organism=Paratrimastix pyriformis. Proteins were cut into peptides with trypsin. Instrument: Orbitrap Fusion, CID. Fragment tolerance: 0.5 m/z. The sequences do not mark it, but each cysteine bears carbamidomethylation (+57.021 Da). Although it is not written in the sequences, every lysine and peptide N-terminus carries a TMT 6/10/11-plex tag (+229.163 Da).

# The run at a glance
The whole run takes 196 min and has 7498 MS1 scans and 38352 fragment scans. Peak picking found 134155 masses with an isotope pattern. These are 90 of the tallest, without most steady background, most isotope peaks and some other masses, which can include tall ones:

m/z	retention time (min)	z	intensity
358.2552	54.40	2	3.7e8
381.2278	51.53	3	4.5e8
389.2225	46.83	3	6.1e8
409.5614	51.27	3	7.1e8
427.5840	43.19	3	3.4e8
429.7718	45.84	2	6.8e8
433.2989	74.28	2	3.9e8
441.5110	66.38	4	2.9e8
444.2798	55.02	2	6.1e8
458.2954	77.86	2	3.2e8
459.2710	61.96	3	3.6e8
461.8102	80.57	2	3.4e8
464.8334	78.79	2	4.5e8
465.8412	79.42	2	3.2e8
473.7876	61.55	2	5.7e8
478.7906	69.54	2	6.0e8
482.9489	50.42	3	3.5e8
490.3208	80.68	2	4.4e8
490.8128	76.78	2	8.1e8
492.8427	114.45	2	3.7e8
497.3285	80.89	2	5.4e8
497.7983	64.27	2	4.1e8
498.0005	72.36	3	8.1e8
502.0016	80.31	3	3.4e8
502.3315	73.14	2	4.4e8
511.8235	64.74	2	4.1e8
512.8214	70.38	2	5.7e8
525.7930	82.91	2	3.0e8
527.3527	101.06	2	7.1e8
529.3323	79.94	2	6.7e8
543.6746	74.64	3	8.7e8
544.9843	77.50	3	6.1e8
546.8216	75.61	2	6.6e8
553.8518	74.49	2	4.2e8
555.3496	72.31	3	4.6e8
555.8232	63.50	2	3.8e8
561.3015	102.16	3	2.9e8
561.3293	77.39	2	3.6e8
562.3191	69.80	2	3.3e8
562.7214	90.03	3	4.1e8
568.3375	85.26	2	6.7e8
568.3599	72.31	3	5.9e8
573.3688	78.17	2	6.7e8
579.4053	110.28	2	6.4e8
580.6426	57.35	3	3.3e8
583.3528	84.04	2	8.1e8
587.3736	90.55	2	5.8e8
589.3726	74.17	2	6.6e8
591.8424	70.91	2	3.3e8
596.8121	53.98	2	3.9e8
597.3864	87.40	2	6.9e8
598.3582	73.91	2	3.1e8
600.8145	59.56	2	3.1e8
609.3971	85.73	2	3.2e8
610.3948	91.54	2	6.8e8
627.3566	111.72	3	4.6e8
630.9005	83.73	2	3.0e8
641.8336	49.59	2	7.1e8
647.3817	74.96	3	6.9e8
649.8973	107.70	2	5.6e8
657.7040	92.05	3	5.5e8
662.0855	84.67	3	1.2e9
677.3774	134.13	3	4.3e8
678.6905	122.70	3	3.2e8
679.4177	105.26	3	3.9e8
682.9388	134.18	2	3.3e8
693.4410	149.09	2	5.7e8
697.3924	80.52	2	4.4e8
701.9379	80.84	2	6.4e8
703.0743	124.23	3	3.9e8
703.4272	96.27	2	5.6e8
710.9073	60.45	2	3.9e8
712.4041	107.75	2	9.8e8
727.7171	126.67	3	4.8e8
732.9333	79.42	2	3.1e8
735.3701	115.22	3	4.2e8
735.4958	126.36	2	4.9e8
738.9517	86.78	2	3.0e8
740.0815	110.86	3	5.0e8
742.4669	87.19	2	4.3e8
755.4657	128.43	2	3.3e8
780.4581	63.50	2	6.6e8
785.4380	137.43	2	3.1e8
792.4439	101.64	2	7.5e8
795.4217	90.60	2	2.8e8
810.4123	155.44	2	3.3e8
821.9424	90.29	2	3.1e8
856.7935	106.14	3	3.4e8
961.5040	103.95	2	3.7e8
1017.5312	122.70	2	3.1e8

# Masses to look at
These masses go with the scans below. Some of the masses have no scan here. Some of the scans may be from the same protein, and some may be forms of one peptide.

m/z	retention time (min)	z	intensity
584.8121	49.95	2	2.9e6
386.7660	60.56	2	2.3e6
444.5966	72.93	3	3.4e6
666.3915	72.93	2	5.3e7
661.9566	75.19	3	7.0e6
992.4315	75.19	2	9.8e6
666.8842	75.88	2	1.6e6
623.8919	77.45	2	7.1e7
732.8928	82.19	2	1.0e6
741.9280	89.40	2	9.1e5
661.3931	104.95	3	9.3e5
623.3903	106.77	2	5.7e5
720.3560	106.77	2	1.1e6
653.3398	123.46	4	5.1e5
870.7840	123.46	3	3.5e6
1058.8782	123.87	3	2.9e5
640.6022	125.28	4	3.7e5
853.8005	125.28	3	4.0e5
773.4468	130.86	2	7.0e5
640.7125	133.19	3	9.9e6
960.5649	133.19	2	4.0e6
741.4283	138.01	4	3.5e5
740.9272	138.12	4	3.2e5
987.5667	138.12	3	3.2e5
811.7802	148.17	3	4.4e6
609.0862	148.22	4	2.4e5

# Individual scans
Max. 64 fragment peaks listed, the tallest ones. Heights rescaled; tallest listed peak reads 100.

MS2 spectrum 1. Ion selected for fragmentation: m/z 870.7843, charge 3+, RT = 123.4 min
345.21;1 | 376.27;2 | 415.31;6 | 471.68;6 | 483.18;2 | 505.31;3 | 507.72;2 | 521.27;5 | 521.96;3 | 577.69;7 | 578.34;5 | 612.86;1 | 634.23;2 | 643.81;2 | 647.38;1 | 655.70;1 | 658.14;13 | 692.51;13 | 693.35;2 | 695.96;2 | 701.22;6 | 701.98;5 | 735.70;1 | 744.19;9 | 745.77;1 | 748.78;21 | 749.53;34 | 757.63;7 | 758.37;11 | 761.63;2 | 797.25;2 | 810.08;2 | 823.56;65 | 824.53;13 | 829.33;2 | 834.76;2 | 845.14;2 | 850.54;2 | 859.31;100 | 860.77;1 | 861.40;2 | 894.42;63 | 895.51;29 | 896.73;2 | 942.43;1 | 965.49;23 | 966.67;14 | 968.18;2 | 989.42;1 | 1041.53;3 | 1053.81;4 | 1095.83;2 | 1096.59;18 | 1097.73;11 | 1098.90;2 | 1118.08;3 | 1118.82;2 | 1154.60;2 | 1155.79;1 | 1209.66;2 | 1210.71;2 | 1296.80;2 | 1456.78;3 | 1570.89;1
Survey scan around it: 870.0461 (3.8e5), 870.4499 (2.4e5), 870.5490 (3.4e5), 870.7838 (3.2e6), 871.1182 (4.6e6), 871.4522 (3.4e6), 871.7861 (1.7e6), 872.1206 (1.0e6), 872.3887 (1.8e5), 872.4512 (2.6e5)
Top hit: DYPSHIVICSIMAPYEEK
Confidence in the match: 0.99
Labelled peaks:
ion	m/z
y1	376.27
y2	505.31
y5	894.42
y6	965.49
y7	1096.59
y8	1209.66
y10	1456.78
b5^2	415.31
b6^2	471.68
b7	1041.53
b7^2	521.27
b9^2	658.14
b10^2	701.22
b11^2	758.37
b12^2	823.56
b13^2	859.31
b16^2	1053.81
b17^2	1118.08
b11-18^2	748.78
b4 or b10-18^2	692.51
y5+i	895.51
y6+i	966.67
y7+i	1097.73
y8+i	1210.71

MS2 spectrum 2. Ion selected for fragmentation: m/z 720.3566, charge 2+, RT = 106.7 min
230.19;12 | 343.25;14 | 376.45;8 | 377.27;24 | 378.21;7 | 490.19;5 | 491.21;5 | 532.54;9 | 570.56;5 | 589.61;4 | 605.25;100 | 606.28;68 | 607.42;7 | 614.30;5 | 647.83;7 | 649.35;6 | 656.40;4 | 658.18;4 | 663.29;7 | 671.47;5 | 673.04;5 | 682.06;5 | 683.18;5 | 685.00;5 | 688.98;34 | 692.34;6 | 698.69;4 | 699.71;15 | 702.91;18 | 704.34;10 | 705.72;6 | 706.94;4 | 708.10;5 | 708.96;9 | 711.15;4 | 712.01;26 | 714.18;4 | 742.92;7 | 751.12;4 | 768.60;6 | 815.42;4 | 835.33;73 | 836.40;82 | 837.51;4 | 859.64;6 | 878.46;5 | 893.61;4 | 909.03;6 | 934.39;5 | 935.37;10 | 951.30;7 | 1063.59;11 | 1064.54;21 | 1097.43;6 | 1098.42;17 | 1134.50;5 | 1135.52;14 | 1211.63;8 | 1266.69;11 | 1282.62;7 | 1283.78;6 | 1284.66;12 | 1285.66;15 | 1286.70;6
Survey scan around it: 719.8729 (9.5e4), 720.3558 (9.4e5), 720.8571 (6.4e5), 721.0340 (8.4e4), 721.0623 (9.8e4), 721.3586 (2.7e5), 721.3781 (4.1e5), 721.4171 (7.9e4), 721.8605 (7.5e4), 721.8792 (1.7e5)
Top hit: LFDDDVEAMR
Confidence in the match: 0.98
Labelled peaks:
ion	m/z
y3	377.27
y5	605.25
y7	835.33
y9	1097.43
b1	343.25
b2	490.19
b6	934.39
b7	1063.59
b8	1134.50
a4	692.34
y3+i	378.21

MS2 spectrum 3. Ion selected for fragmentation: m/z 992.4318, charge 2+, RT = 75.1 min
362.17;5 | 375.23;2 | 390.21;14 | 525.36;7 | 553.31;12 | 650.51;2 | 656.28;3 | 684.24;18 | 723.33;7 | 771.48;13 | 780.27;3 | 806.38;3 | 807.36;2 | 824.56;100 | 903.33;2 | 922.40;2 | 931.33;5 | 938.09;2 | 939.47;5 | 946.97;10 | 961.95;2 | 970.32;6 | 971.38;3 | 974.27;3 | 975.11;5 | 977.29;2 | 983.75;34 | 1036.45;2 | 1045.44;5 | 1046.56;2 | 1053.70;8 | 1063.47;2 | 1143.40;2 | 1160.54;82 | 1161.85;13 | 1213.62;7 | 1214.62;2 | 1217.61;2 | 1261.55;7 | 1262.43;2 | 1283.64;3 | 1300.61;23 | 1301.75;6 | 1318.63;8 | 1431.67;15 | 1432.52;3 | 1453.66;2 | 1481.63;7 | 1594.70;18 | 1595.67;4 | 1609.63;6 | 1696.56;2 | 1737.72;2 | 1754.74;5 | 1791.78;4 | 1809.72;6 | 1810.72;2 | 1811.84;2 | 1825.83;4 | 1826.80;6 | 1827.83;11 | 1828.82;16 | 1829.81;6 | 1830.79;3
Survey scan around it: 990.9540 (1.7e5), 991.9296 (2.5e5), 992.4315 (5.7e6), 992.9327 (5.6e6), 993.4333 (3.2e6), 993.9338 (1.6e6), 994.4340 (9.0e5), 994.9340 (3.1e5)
Top hit: CYMSCNDTGYQSIR
Confidence in the match: 0.99
Labelled peaks:
ion	m/z
y3	375.23
y6	723.33
y7	824.56
y8	939.47
y9	1053.70
y10	1213.62
y11	1300.61
y12	1431.67
y13	1594.70
b1	390.21
b2	553.31
b3	684.24
b4	771.48
b5	931.33
b6	1045.44
b7	1160.54
b8	1261.55
b9	1318.63
b10	1481.63
b11	1609.63
b13	1809.72
y7-18	806.38
y8-17	922.40
y9-17	1036.45
y11-17	1283.64
b7-17	1143.40
b13-18	1791.78
a1	362.17
a2	525.36
a3	656.28
a5	903.33
a10	1453.66
parent-18^2	983.75
b6+i	1046.56
y10+i	1214.62
b8+i	1262.43
y11+i	1301.75
y12+i	1432.52
y13+i	1595.67
b13+i	1810.72

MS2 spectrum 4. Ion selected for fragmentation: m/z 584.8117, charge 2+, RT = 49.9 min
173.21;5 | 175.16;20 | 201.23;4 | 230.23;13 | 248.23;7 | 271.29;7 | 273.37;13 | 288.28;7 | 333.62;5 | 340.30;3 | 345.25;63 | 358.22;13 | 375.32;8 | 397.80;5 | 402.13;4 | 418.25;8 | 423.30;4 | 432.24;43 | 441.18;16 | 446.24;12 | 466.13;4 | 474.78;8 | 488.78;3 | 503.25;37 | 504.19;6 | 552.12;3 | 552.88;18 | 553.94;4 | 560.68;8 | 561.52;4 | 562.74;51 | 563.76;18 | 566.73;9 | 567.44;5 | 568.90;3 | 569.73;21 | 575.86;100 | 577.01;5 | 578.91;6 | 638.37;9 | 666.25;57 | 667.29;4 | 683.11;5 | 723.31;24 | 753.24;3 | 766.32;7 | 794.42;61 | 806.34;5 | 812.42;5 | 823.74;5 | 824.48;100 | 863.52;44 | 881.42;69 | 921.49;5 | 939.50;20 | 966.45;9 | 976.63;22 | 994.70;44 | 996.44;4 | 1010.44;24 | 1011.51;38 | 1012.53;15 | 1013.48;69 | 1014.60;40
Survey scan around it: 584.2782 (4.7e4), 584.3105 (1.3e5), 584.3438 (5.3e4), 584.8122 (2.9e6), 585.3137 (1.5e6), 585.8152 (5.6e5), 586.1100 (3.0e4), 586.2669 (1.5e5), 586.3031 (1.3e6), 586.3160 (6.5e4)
Compared with scan 3, the neutral mass is about 815.24 Da lighter. The peaks in common include that scan's y3, y6 and y7. Moved by the same mass: that scan's b7 to 345.25 (b1 here), b8 to 446.24 (b2 here), b11 to 794.42 (b5 here), b13 to 994.70 (b7 here).
Top hit: DTGYQSIR
Confidence in the match: 0.99
Labelled peaks:
ion	m/z
y1	175.16
y2	288.28
y3	375.32
y6	723.31
y7	824.48
b1	345.25
b2	446.24
b5	794.42
b6	881.42
b7	994.70
y2-17	271.29
y3-17	358.22
y7-18	806.34
b7-18	976.63
a2	418.25
a4	638.37
a7	966.45
y4 or b3	503.25
y5 or b4	666.25
parent-18^2	575.86

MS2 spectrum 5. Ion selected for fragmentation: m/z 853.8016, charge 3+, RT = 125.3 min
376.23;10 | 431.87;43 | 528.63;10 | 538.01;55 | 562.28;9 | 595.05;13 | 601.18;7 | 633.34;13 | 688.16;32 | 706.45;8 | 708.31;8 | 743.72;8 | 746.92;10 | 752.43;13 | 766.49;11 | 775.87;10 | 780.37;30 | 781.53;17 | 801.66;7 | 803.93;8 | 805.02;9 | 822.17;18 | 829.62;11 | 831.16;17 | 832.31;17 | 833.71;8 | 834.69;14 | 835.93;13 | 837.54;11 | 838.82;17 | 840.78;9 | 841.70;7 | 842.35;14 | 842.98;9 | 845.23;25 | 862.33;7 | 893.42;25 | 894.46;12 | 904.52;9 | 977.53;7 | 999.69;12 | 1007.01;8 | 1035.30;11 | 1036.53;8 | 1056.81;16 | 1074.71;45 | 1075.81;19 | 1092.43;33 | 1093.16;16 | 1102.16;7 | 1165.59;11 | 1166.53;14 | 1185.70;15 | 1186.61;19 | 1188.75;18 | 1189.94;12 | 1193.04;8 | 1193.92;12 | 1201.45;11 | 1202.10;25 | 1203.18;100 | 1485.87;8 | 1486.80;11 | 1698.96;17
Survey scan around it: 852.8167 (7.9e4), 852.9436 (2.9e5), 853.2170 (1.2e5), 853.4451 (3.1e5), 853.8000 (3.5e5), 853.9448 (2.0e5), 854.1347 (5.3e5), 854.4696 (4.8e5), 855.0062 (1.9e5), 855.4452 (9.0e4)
Top hit: FGGAAFIYEWNPDKEK
Confidence in the match: 0.99
Labelled peaks:
ion	m/z
y1	376.23
y3^2	431.87
y4	977.53
y5	1074.71
y5^2	538.01
y6	1188.75
y6^2	595.05
y7^2	688.16
y12^2	999.69
y13^2	1035.30
b4	562.28
b5	633.34
b6	780.37
b7	893.42
b9	1185.70
b11	1485.87
y8-17	1486.80
b11^2 or y8-18^2	743.72
y8^2 or a6	752.43
b8 or y5-18	1056.81
y15^2 or b15^2	1092.43
b6+i	781.53
b7+i	894.46
y5+i	1075.81
y6+i	1189.94

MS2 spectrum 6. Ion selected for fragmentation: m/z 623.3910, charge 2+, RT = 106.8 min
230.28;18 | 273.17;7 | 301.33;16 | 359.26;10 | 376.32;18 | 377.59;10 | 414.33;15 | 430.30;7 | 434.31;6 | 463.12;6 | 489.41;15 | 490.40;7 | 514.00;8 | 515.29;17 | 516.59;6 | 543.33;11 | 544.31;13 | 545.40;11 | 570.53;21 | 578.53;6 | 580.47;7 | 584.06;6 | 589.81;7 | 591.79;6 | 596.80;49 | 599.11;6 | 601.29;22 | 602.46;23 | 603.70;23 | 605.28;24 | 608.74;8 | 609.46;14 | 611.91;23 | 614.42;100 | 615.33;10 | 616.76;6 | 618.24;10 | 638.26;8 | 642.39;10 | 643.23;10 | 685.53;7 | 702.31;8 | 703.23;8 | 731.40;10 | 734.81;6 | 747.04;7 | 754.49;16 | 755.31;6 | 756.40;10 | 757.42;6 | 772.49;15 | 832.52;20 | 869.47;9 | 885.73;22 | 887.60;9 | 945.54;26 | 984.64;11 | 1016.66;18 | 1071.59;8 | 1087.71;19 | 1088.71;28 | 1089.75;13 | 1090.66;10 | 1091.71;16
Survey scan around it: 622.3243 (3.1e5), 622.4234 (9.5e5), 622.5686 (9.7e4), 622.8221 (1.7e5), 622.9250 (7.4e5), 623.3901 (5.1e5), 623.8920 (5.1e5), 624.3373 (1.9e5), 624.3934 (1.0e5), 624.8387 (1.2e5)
Top hit: ALTLGSLVSR
Confidence in the match: 0.99
Labelled peaks:
ion	m/z
y6	618.24
y7	731.40
y8	832.52
y9	945.54
b1	301.33
b2	414.33
b3	515.29
b5	685.53
b6	772.49
b7	885.73
b8	984.64
b9	1071.59
y5-18	543.33
y5-17	544.31
b6-18	754.49
a1	273.17
parent-18^2	614.42
b6-18+i	755.31

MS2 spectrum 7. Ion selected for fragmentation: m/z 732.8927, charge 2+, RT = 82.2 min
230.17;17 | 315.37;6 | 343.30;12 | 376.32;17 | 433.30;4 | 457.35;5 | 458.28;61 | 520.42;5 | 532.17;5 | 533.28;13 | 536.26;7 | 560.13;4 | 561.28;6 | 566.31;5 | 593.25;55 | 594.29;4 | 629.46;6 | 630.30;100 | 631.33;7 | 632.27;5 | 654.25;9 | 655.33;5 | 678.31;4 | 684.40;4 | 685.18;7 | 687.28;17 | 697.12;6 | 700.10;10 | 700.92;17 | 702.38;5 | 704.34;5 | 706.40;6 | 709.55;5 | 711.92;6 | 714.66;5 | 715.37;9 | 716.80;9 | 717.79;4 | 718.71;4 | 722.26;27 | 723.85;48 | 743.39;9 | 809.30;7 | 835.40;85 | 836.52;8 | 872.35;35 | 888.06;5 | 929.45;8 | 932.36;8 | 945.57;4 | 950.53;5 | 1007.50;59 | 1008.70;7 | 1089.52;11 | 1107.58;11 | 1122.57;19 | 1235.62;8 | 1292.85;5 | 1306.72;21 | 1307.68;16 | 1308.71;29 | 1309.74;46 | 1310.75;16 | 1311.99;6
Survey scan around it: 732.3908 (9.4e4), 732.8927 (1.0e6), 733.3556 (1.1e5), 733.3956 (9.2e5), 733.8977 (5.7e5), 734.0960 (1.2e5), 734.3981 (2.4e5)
Top hit: LN[Deamidated]GDIEGCK
Confidence in the match: 0.99
Labelled peaks:
ion	m/z
y1	376.32
y2	536.26
y3	593.25
y4	722.26
y5	835.40
y6	950.53
y7	1007.50
y8	1122.57
b1	343.30
b2	458.28
b4	630.30
b5	743.39
b6	872.35
b7	929.45
b8	1089.52
y4-18	704.34
a1	315.37
a5	715.37
parent-18^2	723.85
y3+i	594.29
b4+i	631.33
y5+i	836.52
y7+i	1008.70

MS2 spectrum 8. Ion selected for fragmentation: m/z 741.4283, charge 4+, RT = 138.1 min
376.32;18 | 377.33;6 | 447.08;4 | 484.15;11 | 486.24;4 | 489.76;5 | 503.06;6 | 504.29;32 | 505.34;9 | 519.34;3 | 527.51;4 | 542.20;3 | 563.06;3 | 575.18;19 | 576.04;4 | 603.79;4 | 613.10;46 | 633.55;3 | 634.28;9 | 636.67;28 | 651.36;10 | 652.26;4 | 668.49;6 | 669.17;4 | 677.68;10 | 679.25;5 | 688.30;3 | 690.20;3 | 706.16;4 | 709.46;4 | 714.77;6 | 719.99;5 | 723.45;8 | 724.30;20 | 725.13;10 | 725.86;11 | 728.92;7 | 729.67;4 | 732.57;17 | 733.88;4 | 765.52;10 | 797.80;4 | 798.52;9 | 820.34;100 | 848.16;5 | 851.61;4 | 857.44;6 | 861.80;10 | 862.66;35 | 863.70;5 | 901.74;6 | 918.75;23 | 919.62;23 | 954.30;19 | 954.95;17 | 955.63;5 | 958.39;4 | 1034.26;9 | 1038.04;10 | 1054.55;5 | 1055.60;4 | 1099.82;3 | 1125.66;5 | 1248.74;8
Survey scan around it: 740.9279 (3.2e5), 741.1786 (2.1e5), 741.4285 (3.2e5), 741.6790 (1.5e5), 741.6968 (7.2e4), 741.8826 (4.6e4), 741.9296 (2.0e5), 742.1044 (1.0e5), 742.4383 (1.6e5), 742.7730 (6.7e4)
Top hit: LGKPIDIASIQQIACENFQK via the M+2 peak
Confidence in the match: 0.99
Labelled peaks:
ion	m/z
y1	376.32
y2	504.29
y3	651.36
y4	765.52
y6	1054.55
y7	1125.66
y12^2	848.16
b9^2	677.68
b10^2	733.88
b13^2	918.75
b14^2	954.30
b15^2	1034.26
b8-18	1248.74
b8^2 or y3-17	634.28
y1+i	377.33
y2+i	505.34
y3+i	652.26
y6+i	1055.60

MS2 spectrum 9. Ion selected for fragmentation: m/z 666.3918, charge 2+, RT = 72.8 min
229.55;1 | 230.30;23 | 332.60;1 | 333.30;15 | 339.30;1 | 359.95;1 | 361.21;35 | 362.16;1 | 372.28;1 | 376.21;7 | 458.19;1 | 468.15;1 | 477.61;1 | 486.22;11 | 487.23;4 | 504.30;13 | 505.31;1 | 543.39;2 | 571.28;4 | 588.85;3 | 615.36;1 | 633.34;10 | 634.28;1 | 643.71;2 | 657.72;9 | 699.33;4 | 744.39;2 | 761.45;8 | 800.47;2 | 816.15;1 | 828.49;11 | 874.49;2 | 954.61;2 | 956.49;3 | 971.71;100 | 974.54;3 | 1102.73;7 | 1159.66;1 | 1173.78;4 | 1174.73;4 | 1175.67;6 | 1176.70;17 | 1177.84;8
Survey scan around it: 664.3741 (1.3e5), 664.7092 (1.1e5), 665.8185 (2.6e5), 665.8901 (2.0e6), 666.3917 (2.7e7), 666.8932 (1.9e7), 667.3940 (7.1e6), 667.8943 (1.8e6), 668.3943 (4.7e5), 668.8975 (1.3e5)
Top hit: MPLQEQK
Confidence in the match: 0.99
Labelled peaks:
ion	m/z
y1	376.21
y2	504.30
y3	633.34
y4	761.45
y5	874.49
y6	971.71
b1	361.21
b2	458.19
b3	571.28
b4	699.33
b5	828.49
b6	956.49
a1	333.30
y6^2 or y2-18	486.22
b1+i	362.16
y2+i	505.31
y3+i	634.28

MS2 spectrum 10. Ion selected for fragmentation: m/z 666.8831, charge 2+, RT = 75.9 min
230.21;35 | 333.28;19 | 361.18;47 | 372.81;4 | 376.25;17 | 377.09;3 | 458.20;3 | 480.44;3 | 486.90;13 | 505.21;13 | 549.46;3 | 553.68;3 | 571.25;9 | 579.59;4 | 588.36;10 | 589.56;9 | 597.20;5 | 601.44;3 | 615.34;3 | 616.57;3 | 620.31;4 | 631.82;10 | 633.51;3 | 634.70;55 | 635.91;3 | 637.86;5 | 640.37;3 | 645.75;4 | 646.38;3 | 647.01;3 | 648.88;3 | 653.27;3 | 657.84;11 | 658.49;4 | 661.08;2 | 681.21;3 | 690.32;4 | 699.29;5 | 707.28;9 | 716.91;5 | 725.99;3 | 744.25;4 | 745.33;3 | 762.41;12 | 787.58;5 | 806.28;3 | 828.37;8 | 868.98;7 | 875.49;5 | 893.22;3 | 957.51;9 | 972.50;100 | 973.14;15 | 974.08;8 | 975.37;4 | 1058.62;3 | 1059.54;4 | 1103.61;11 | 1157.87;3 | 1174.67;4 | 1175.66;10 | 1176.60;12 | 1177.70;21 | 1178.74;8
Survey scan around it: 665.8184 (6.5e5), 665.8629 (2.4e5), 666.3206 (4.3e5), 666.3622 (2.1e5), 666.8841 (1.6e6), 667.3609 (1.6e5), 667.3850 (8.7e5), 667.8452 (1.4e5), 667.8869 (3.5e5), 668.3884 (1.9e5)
Against scan 9, the neutral mass is about 0.98 Da heavier. Shared peaks include scan 9's b1, b2, b3, b4, b5 and y1.
Top hit: MPLQEQ[Deamidated]K
Confidence in the match: 0.99
Labelled peaks:
ion	m/z
y1	376.25
y2	505.21
y4	762.41
y5	875.49
y6	972.50
y6^2	486.90
b1	361.18
b2	458.20
b3	571.25
b4	699.29
b5	828.37
b6	957.51
a1	333.28
parent-18^2	657.84
y1+i	377.09

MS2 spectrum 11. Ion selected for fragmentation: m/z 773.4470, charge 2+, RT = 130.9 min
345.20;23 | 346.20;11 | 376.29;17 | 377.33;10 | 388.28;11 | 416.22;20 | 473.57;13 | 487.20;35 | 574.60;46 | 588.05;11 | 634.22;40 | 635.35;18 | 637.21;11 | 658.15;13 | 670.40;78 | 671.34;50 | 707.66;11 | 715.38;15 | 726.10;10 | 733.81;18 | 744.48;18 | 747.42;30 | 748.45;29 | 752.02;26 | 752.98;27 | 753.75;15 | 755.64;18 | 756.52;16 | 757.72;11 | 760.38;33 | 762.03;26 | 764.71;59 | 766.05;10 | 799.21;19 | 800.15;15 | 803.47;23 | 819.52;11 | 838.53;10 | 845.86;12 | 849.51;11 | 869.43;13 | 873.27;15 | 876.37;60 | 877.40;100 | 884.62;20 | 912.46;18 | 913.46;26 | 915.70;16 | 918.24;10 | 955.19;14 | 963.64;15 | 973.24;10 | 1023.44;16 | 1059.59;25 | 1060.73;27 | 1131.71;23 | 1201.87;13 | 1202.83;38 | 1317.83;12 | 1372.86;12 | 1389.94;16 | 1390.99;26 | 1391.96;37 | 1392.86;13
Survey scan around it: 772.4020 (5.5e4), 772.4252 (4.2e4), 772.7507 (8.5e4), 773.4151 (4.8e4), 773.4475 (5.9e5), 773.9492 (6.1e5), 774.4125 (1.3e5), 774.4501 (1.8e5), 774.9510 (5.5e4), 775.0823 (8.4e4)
Top hit: DAAFLEPLTLAR
Confidence in the match: 0.99
Labelled peaks:
ion	m/z
y6	670.40
y8	912.46
y9	1059.59
b1	345.20
b2	416.22
b3	487.20
b4	634.22
b5	747.42
b6	876.37
a2	388.28
parent-18^2	764.71
b4+i	635.35

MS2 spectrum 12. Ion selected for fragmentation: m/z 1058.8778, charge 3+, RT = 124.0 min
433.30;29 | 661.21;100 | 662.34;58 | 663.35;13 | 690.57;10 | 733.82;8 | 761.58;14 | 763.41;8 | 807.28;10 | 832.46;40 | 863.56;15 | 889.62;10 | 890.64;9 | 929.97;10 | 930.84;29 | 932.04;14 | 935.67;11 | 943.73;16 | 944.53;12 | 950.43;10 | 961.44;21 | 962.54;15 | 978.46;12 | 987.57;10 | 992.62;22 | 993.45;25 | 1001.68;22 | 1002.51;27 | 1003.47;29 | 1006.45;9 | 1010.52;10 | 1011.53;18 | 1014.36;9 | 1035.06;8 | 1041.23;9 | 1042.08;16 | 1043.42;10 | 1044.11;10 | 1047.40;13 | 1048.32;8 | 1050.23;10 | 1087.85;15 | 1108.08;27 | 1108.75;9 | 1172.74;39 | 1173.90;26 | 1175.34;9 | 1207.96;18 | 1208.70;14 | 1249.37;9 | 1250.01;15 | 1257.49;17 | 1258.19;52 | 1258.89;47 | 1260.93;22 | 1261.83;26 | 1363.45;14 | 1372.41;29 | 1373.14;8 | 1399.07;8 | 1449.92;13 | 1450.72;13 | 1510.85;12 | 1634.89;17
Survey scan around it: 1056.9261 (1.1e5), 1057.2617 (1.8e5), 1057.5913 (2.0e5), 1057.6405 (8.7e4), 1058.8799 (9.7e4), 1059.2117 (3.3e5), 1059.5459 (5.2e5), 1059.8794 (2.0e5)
Top hit: STQDPMIFAGGDLAGSHSIVEAVNDGK
Confidence in the match: 0.99
Labelled peaks:
ion	m/z
y2	433.30
y4	662.34
y5	761.58
y6	832.46
y7	961.44
y15^2	863.56
y18^2	978.46
b4	661.21
b7	1002.51
b16^2	889.62
b18^2	1001.68
b18-18^2	992.62
b23^2 or y23^2	1257.49
y4+i	663.35
y7+i	962.54

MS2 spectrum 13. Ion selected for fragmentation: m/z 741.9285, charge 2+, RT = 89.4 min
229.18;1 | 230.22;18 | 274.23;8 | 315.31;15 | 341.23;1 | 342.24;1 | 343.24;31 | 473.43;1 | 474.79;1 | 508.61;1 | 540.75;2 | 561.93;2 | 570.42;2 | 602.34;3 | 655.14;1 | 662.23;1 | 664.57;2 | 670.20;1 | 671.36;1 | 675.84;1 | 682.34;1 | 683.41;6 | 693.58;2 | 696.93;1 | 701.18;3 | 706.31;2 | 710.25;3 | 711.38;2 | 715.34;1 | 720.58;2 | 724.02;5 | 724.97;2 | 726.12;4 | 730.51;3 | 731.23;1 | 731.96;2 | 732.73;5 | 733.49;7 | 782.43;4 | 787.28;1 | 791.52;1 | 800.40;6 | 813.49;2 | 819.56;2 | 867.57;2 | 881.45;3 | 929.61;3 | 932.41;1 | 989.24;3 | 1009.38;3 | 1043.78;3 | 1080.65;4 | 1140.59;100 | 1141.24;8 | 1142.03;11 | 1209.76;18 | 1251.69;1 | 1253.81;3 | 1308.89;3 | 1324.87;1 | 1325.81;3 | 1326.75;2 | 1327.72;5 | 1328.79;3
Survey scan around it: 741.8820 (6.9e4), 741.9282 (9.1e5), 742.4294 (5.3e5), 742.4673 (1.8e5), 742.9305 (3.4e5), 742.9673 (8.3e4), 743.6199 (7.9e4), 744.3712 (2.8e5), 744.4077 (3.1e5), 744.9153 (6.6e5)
Top hit: IPNEVVQAEVR
Confidence in the match: 0.99
Labelled peaks:
ion	m/z
y2	274.23
y5	602.34
y7	800.40
y8	929.61
y10	1140.59
b1	343.24
b6	881.45
b8	1080.65
b9	1209.76
b10	1308.89
a1	315.31

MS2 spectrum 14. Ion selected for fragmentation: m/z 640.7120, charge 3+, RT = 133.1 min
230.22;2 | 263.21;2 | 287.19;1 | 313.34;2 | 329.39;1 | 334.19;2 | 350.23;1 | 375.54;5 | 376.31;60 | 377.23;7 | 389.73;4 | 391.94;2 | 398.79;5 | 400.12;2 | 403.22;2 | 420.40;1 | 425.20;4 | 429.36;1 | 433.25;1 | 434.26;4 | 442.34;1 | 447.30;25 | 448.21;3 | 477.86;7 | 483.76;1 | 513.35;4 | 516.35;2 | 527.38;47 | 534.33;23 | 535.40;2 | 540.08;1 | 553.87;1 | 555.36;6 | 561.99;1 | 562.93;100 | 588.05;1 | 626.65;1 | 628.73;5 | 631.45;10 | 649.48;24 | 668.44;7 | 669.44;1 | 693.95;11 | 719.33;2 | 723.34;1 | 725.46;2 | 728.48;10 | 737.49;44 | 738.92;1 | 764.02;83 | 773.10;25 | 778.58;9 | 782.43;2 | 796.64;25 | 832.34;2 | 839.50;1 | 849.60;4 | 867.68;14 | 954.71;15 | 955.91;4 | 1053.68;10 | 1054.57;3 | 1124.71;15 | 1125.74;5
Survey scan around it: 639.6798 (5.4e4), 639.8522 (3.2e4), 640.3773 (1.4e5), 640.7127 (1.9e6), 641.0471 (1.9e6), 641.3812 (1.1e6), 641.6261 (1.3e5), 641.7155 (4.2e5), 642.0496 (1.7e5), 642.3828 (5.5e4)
Top hit: VLILGGGDVAFDSAK
Confidence in the match: 0.99
Labelled peaks:
ion	m/z
y1	376.31
y2	447.30
y3	534.33
y4	649.48
y5^2	398.79
y6	867.68
y6^2	434.26
b3	555.36
b4	668.44
b5	725.46
b8	954.71
b8^2	477.86
b9	1053.68
b10	1124.71
b10^2	562.93
b12^2	693.95
b13^2	737.49
b14^2	773.10
y3-18	516.35
y4-18	631.45
y5-18	778.58
y6-18	849.60
b13-18^2	728.48
b14-18^2	764.02
b9^2 or a3	527.38
y14^2 or y5	796.64
y1+i	377.23
y2+i	448.21
y3+i	535.40
b4+i	669.44
b9+i	1054.57
b10+i	1125.74

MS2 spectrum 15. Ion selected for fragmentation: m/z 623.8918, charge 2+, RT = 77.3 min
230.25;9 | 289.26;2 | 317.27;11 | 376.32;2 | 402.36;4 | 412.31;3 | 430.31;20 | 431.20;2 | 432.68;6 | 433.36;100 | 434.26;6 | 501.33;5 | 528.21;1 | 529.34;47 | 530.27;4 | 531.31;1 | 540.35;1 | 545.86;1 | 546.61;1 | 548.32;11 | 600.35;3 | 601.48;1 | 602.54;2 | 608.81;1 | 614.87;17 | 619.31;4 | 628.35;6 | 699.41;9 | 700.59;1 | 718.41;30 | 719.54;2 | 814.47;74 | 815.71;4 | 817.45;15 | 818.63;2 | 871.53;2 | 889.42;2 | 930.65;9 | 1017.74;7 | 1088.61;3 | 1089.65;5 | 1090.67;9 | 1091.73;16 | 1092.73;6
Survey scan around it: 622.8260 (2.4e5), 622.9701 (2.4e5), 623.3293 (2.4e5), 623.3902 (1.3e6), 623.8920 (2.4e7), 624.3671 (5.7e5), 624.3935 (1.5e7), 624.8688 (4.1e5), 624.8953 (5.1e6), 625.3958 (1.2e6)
Top hit: SLVVADGK
Confidence in the match: 0.99
Labelled peaks:
ion	m/z
y1	376.32
y2	433.36
y3	548.32
y4	619.31
y5	718.41
y6	817.45
y7	930.65
b1	317.27
b2	430.31
b3	529.34
b4	628.35
b5	699.41
b6	814.47
b7	871.53
b2-18	412.31
a1	289.26
a2	402.36
a3	501.33
a4	600.35
parent-18^2	614.87
b2+i	431.20
y2+i	434.26
b5+i	700.59
y5+i	719.54
y6+i	818.63

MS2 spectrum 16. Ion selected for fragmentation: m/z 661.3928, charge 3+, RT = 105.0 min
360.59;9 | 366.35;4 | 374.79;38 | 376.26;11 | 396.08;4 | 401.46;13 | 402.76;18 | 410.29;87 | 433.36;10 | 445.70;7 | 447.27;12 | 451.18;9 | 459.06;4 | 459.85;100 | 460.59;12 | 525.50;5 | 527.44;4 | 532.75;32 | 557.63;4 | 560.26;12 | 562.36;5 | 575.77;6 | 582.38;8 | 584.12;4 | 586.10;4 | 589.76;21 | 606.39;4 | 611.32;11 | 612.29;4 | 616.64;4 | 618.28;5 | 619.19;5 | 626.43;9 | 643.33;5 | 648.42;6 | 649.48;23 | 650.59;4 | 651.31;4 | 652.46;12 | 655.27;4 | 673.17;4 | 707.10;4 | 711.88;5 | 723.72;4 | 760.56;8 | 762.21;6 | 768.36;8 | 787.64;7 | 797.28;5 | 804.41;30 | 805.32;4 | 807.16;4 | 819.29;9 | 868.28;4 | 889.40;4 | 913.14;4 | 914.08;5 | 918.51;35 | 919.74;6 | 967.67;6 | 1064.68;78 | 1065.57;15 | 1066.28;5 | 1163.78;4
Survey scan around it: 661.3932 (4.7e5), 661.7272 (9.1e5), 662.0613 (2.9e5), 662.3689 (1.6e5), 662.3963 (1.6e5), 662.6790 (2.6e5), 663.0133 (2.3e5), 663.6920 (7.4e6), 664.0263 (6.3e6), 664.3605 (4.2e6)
Top hit: GIPNHAVPYPFLAK
Confidence in the match: 0.99
Labelled peaks:
ion	m/z
y1	376.26
y2	447.27
y3	560.26
y5^2	402.76
y6	967.67
y7	1064.68
y7^2	532.75
y8	1163.78
y8^2	582.38
b4	611.32
b5^2	374.79
b6	819.29
b6^2	410.29
b7	918.51
b7^2	459.85
b9^2	589.76
b11^2	711.88
b12^2	768.36
b7-17^2 or b7-18^2	451.18
y5 or b13^2	804.41
b4+i	612.29
y7+i	1065.57

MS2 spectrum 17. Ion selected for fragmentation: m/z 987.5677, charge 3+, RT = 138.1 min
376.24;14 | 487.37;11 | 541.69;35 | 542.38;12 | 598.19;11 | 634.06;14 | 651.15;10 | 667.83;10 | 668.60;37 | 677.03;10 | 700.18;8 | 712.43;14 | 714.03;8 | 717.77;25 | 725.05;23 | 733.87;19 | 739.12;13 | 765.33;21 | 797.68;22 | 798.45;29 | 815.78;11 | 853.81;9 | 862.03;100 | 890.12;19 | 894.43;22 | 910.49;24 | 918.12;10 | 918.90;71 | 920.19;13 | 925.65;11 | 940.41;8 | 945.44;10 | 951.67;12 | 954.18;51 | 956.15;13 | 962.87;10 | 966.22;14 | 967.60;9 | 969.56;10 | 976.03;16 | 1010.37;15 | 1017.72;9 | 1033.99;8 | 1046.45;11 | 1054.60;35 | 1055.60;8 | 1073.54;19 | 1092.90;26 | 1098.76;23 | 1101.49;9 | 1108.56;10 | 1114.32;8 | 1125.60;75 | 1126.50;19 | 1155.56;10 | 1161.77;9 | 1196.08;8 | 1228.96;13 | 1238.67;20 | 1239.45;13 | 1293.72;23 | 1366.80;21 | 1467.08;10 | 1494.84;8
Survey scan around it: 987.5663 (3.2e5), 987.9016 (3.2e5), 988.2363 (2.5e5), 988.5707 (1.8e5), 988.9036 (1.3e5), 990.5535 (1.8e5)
Top hit: LGKPIDIASIQQIACENFQK
Confidence in the match: 0.99
Labelled peaks:
ion	m/z
y1	376.24
y4	765.33
y5	894.43
y6	1054.60
y7	1125.60
y8	1238.67
y9	1366.80
y10	1494.84
y14^2	940.41
b5	967.60
b6^2	541.69
b8^2	634.06
b10	1467.08
b10^2	733.87
b11^2	798.45
b12^2	862.03
b13^2	918.90
b14^2	954.18
b15^2	1033.99
b16^2	1098.76
b17^2	1155.56
y2-17	487.37
y7-17	1108.56
b10-18^2	725.05
y6+i	1055.60
y7+i	1126.50

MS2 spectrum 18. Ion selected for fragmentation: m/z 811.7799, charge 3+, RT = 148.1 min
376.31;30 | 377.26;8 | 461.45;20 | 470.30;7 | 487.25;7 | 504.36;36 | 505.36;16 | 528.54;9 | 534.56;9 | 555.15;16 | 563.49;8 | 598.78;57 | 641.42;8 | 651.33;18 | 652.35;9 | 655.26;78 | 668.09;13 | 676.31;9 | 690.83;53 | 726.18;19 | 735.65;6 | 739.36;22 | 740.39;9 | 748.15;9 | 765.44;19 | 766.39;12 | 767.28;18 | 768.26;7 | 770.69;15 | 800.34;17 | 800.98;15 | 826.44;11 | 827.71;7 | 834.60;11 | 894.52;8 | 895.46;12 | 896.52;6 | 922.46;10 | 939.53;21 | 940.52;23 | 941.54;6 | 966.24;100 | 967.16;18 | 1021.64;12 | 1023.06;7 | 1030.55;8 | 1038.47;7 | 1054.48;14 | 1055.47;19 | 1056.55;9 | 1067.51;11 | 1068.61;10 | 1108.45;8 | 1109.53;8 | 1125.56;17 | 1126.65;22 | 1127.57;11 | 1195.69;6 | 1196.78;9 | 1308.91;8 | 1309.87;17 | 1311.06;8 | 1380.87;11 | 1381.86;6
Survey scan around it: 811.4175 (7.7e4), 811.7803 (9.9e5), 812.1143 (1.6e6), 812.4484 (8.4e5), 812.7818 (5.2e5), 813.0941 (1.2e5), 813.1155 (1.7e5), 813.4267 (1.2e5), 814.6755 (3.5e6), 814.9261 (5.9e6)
Relative to scan 17, the neutral mass is about 527.36 Da lighter. Recurring here: that scan's y1, y4, y5, y6 and y7. Moved by the same mass, divided by the ion's charge: that scan's b10 to 939.53 (b7 here), b10^2 to 470.30 (b7^2 here), b11^2 to 534.56 (b8^2 here), b12^2 to 598.78 (b9^2 here), b13^2 to 655.26 (b10^2 here).
Top hit: PIDIASIQQIACENFQK
Confidence in the match: 0.99
Labelled peaks:
ion	m/z
y1	376.31
y2	504.36
y3	651.33
y4	765.44
y5	894.52
y6	1054.48
y7	1125.56
y7^2	563.49
y10^2	748.15
b6	826.44
b7	939.53
b7^2	470.30
b8	1067.51
b8^2	534.56
b9	1195.69
b9^2	598.78
b10	1308.91
b10^2	655.26
b11^2	690.83
b12^2	770.69
y2-17	487.25
y7-17	1108.45
y1+i	377.26
y2+i	505.36
y3+i	652.35
y4+i	766.39
b8+i	1068.61

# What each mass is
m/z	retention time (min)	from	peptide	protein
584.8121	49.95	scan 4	DTGYQSIR	dihydropyrimidine dehydrogenase (NADP(+)) (A0ABQ8UI72)
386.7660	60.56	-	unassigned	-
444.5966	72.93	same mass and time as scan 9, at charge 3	MPLQEQK	dihydropyrimidine dehydrogenase (NADP(+)) (A0ABQ8UI72)
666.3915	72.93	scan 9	MPLQEQK	dihydropyrimidine dehydrogenase (NADP(+)) (A0ABQ8UI72)
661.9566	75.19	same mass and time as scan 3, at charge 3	CYMSCNDTGYQSIR	dihydropyrimidine dehydrogenase (NADP(+)) (A0ABQ8UI72)
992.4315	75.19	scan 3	CYMSCNDTGYQSIR	dihydropyrimidine dehydrogenase (NADP(+)) (A0ABQ8UI72)
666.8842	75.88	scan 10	MPLQEQ[Deamidated]K	dihydropyrimidine dehydrogenase (NADP(+)) (A0ABQ8UI72)
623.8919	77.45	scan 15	SLVVADGK	dihydropyrimidine dehydrogenase (NADP(+)) (A0ABQ8UI72)
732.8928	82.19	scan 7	LN[Deamidated]GDIEGCK	dihydropyrimidine dehydrogenase (NADP(+)) (A0ABQ8UI72)
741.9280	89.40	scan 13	IPNEVVQAEVR	dihydropyrimidine dehydrogenase (NADP(+)) (A0ABQ8UI72)
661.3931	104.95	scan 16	GIPNHAVPYPFLAK	dihydropyrimidine dehydrogenase (NADP(+)) (A0ABQ8UI72)
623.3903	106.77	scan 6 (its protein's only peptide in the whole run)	ALTLGSLVSR	F-box domain-containing protein (A0ABQ8UBA4) (rests on one peptide)
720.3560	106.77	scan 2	LFDDDVEAMR	dihydropyrimidine dehydrogenase (NADP(+)) (A0ABQ8UI72)
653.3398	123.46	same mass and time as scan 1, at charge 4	DYPSHIVICSIMAPYEEK	dihydropyrimidine dehydrogenase (NADP(+)) (A0ABQ8UI72)
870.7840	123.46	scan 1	DYPSHIVICSIMAPYEEK	dihydropyrimidine dehydrogenase (NADP(+)) (A0ABQ8UI72)
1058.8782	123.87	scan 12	STQDPMIFAGGDLAGSHSIVEAVNDGK	dihydropyrimidine dehydrogenase (NADP(+)) (A0ABQ8UI72)
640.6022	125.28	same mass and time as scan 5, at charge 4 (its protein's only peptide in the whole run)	FGGAAFIYEWNPDKEK	Tubulin-tyrosine ligase family protein (A0ABQ8UQ97) (rests on one peptide)
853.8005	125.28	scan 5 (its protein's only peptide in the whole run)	FGGAAFIYEWNPDKEK	Tubulin-tyrosine ligase family protein (A0ABQ8UQ97) (rests on one peptide)
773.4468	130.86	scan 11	DAAFLEPLTLAR	dihydropyrimidine dehydrogenase (NADP(+)) (A0ABQ8UI72)
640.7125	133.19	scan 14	VLILGGGDVAFDSAK	dihydropyrimidine dehydrogenase (NADP(+)) (A0ABQ8UI72)
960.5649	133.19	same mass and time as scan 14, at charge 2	VLILGGGDVAFDSAK	dihydropyrimidine dehydrogenase (NADP(+)) (A0ABQ8UI72)
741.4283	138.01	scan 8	LGKPIDIASIQQIACENFQK via the M+2 peak	dihydropyrimidine dehydrogenase (NADP(+)) (A0ABQ8UI72)
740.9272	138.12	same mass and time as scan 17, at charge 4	LGKPIDIASIQQIACENFQK	dihydropyrimidine dehydrogenase (NADP(+)) (A0ABQ8UI72)
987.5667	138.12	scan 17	LGKPIDIASIQQIACENFQK	dihydropyrimidine dehydrogenase (NADP(+)) (A0ABQ8UI72)
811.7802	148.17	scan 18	PIDIASIQQIACENFQK	dihydropyrimidine dehydrogenase (NADP(+)) (A0ABQ8UI72)
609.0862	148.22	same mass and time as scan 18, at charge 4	PIDIASIQQIACENFQK	dihydropyrimidine dehydrogenase (NADP(+)) (A0ABQ8UI72)

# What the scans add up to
- Scans 1, 2, 3, 4, 7, 8, 9, 10, 11, 12, 13, 14, 15, 16, 17 and 18: 14 peptides of dihydropyrimidine dehydrogenase (NADP(+)) (PAPYR_7651, A0ABQ8UI72). These scans cover residues 11-20, 46-54, 144-163, 229-239, 322-336, 382-389, 430-441, 453-479, 616-633, 892-898, 913-926 and 970-983 of its 1017 residues.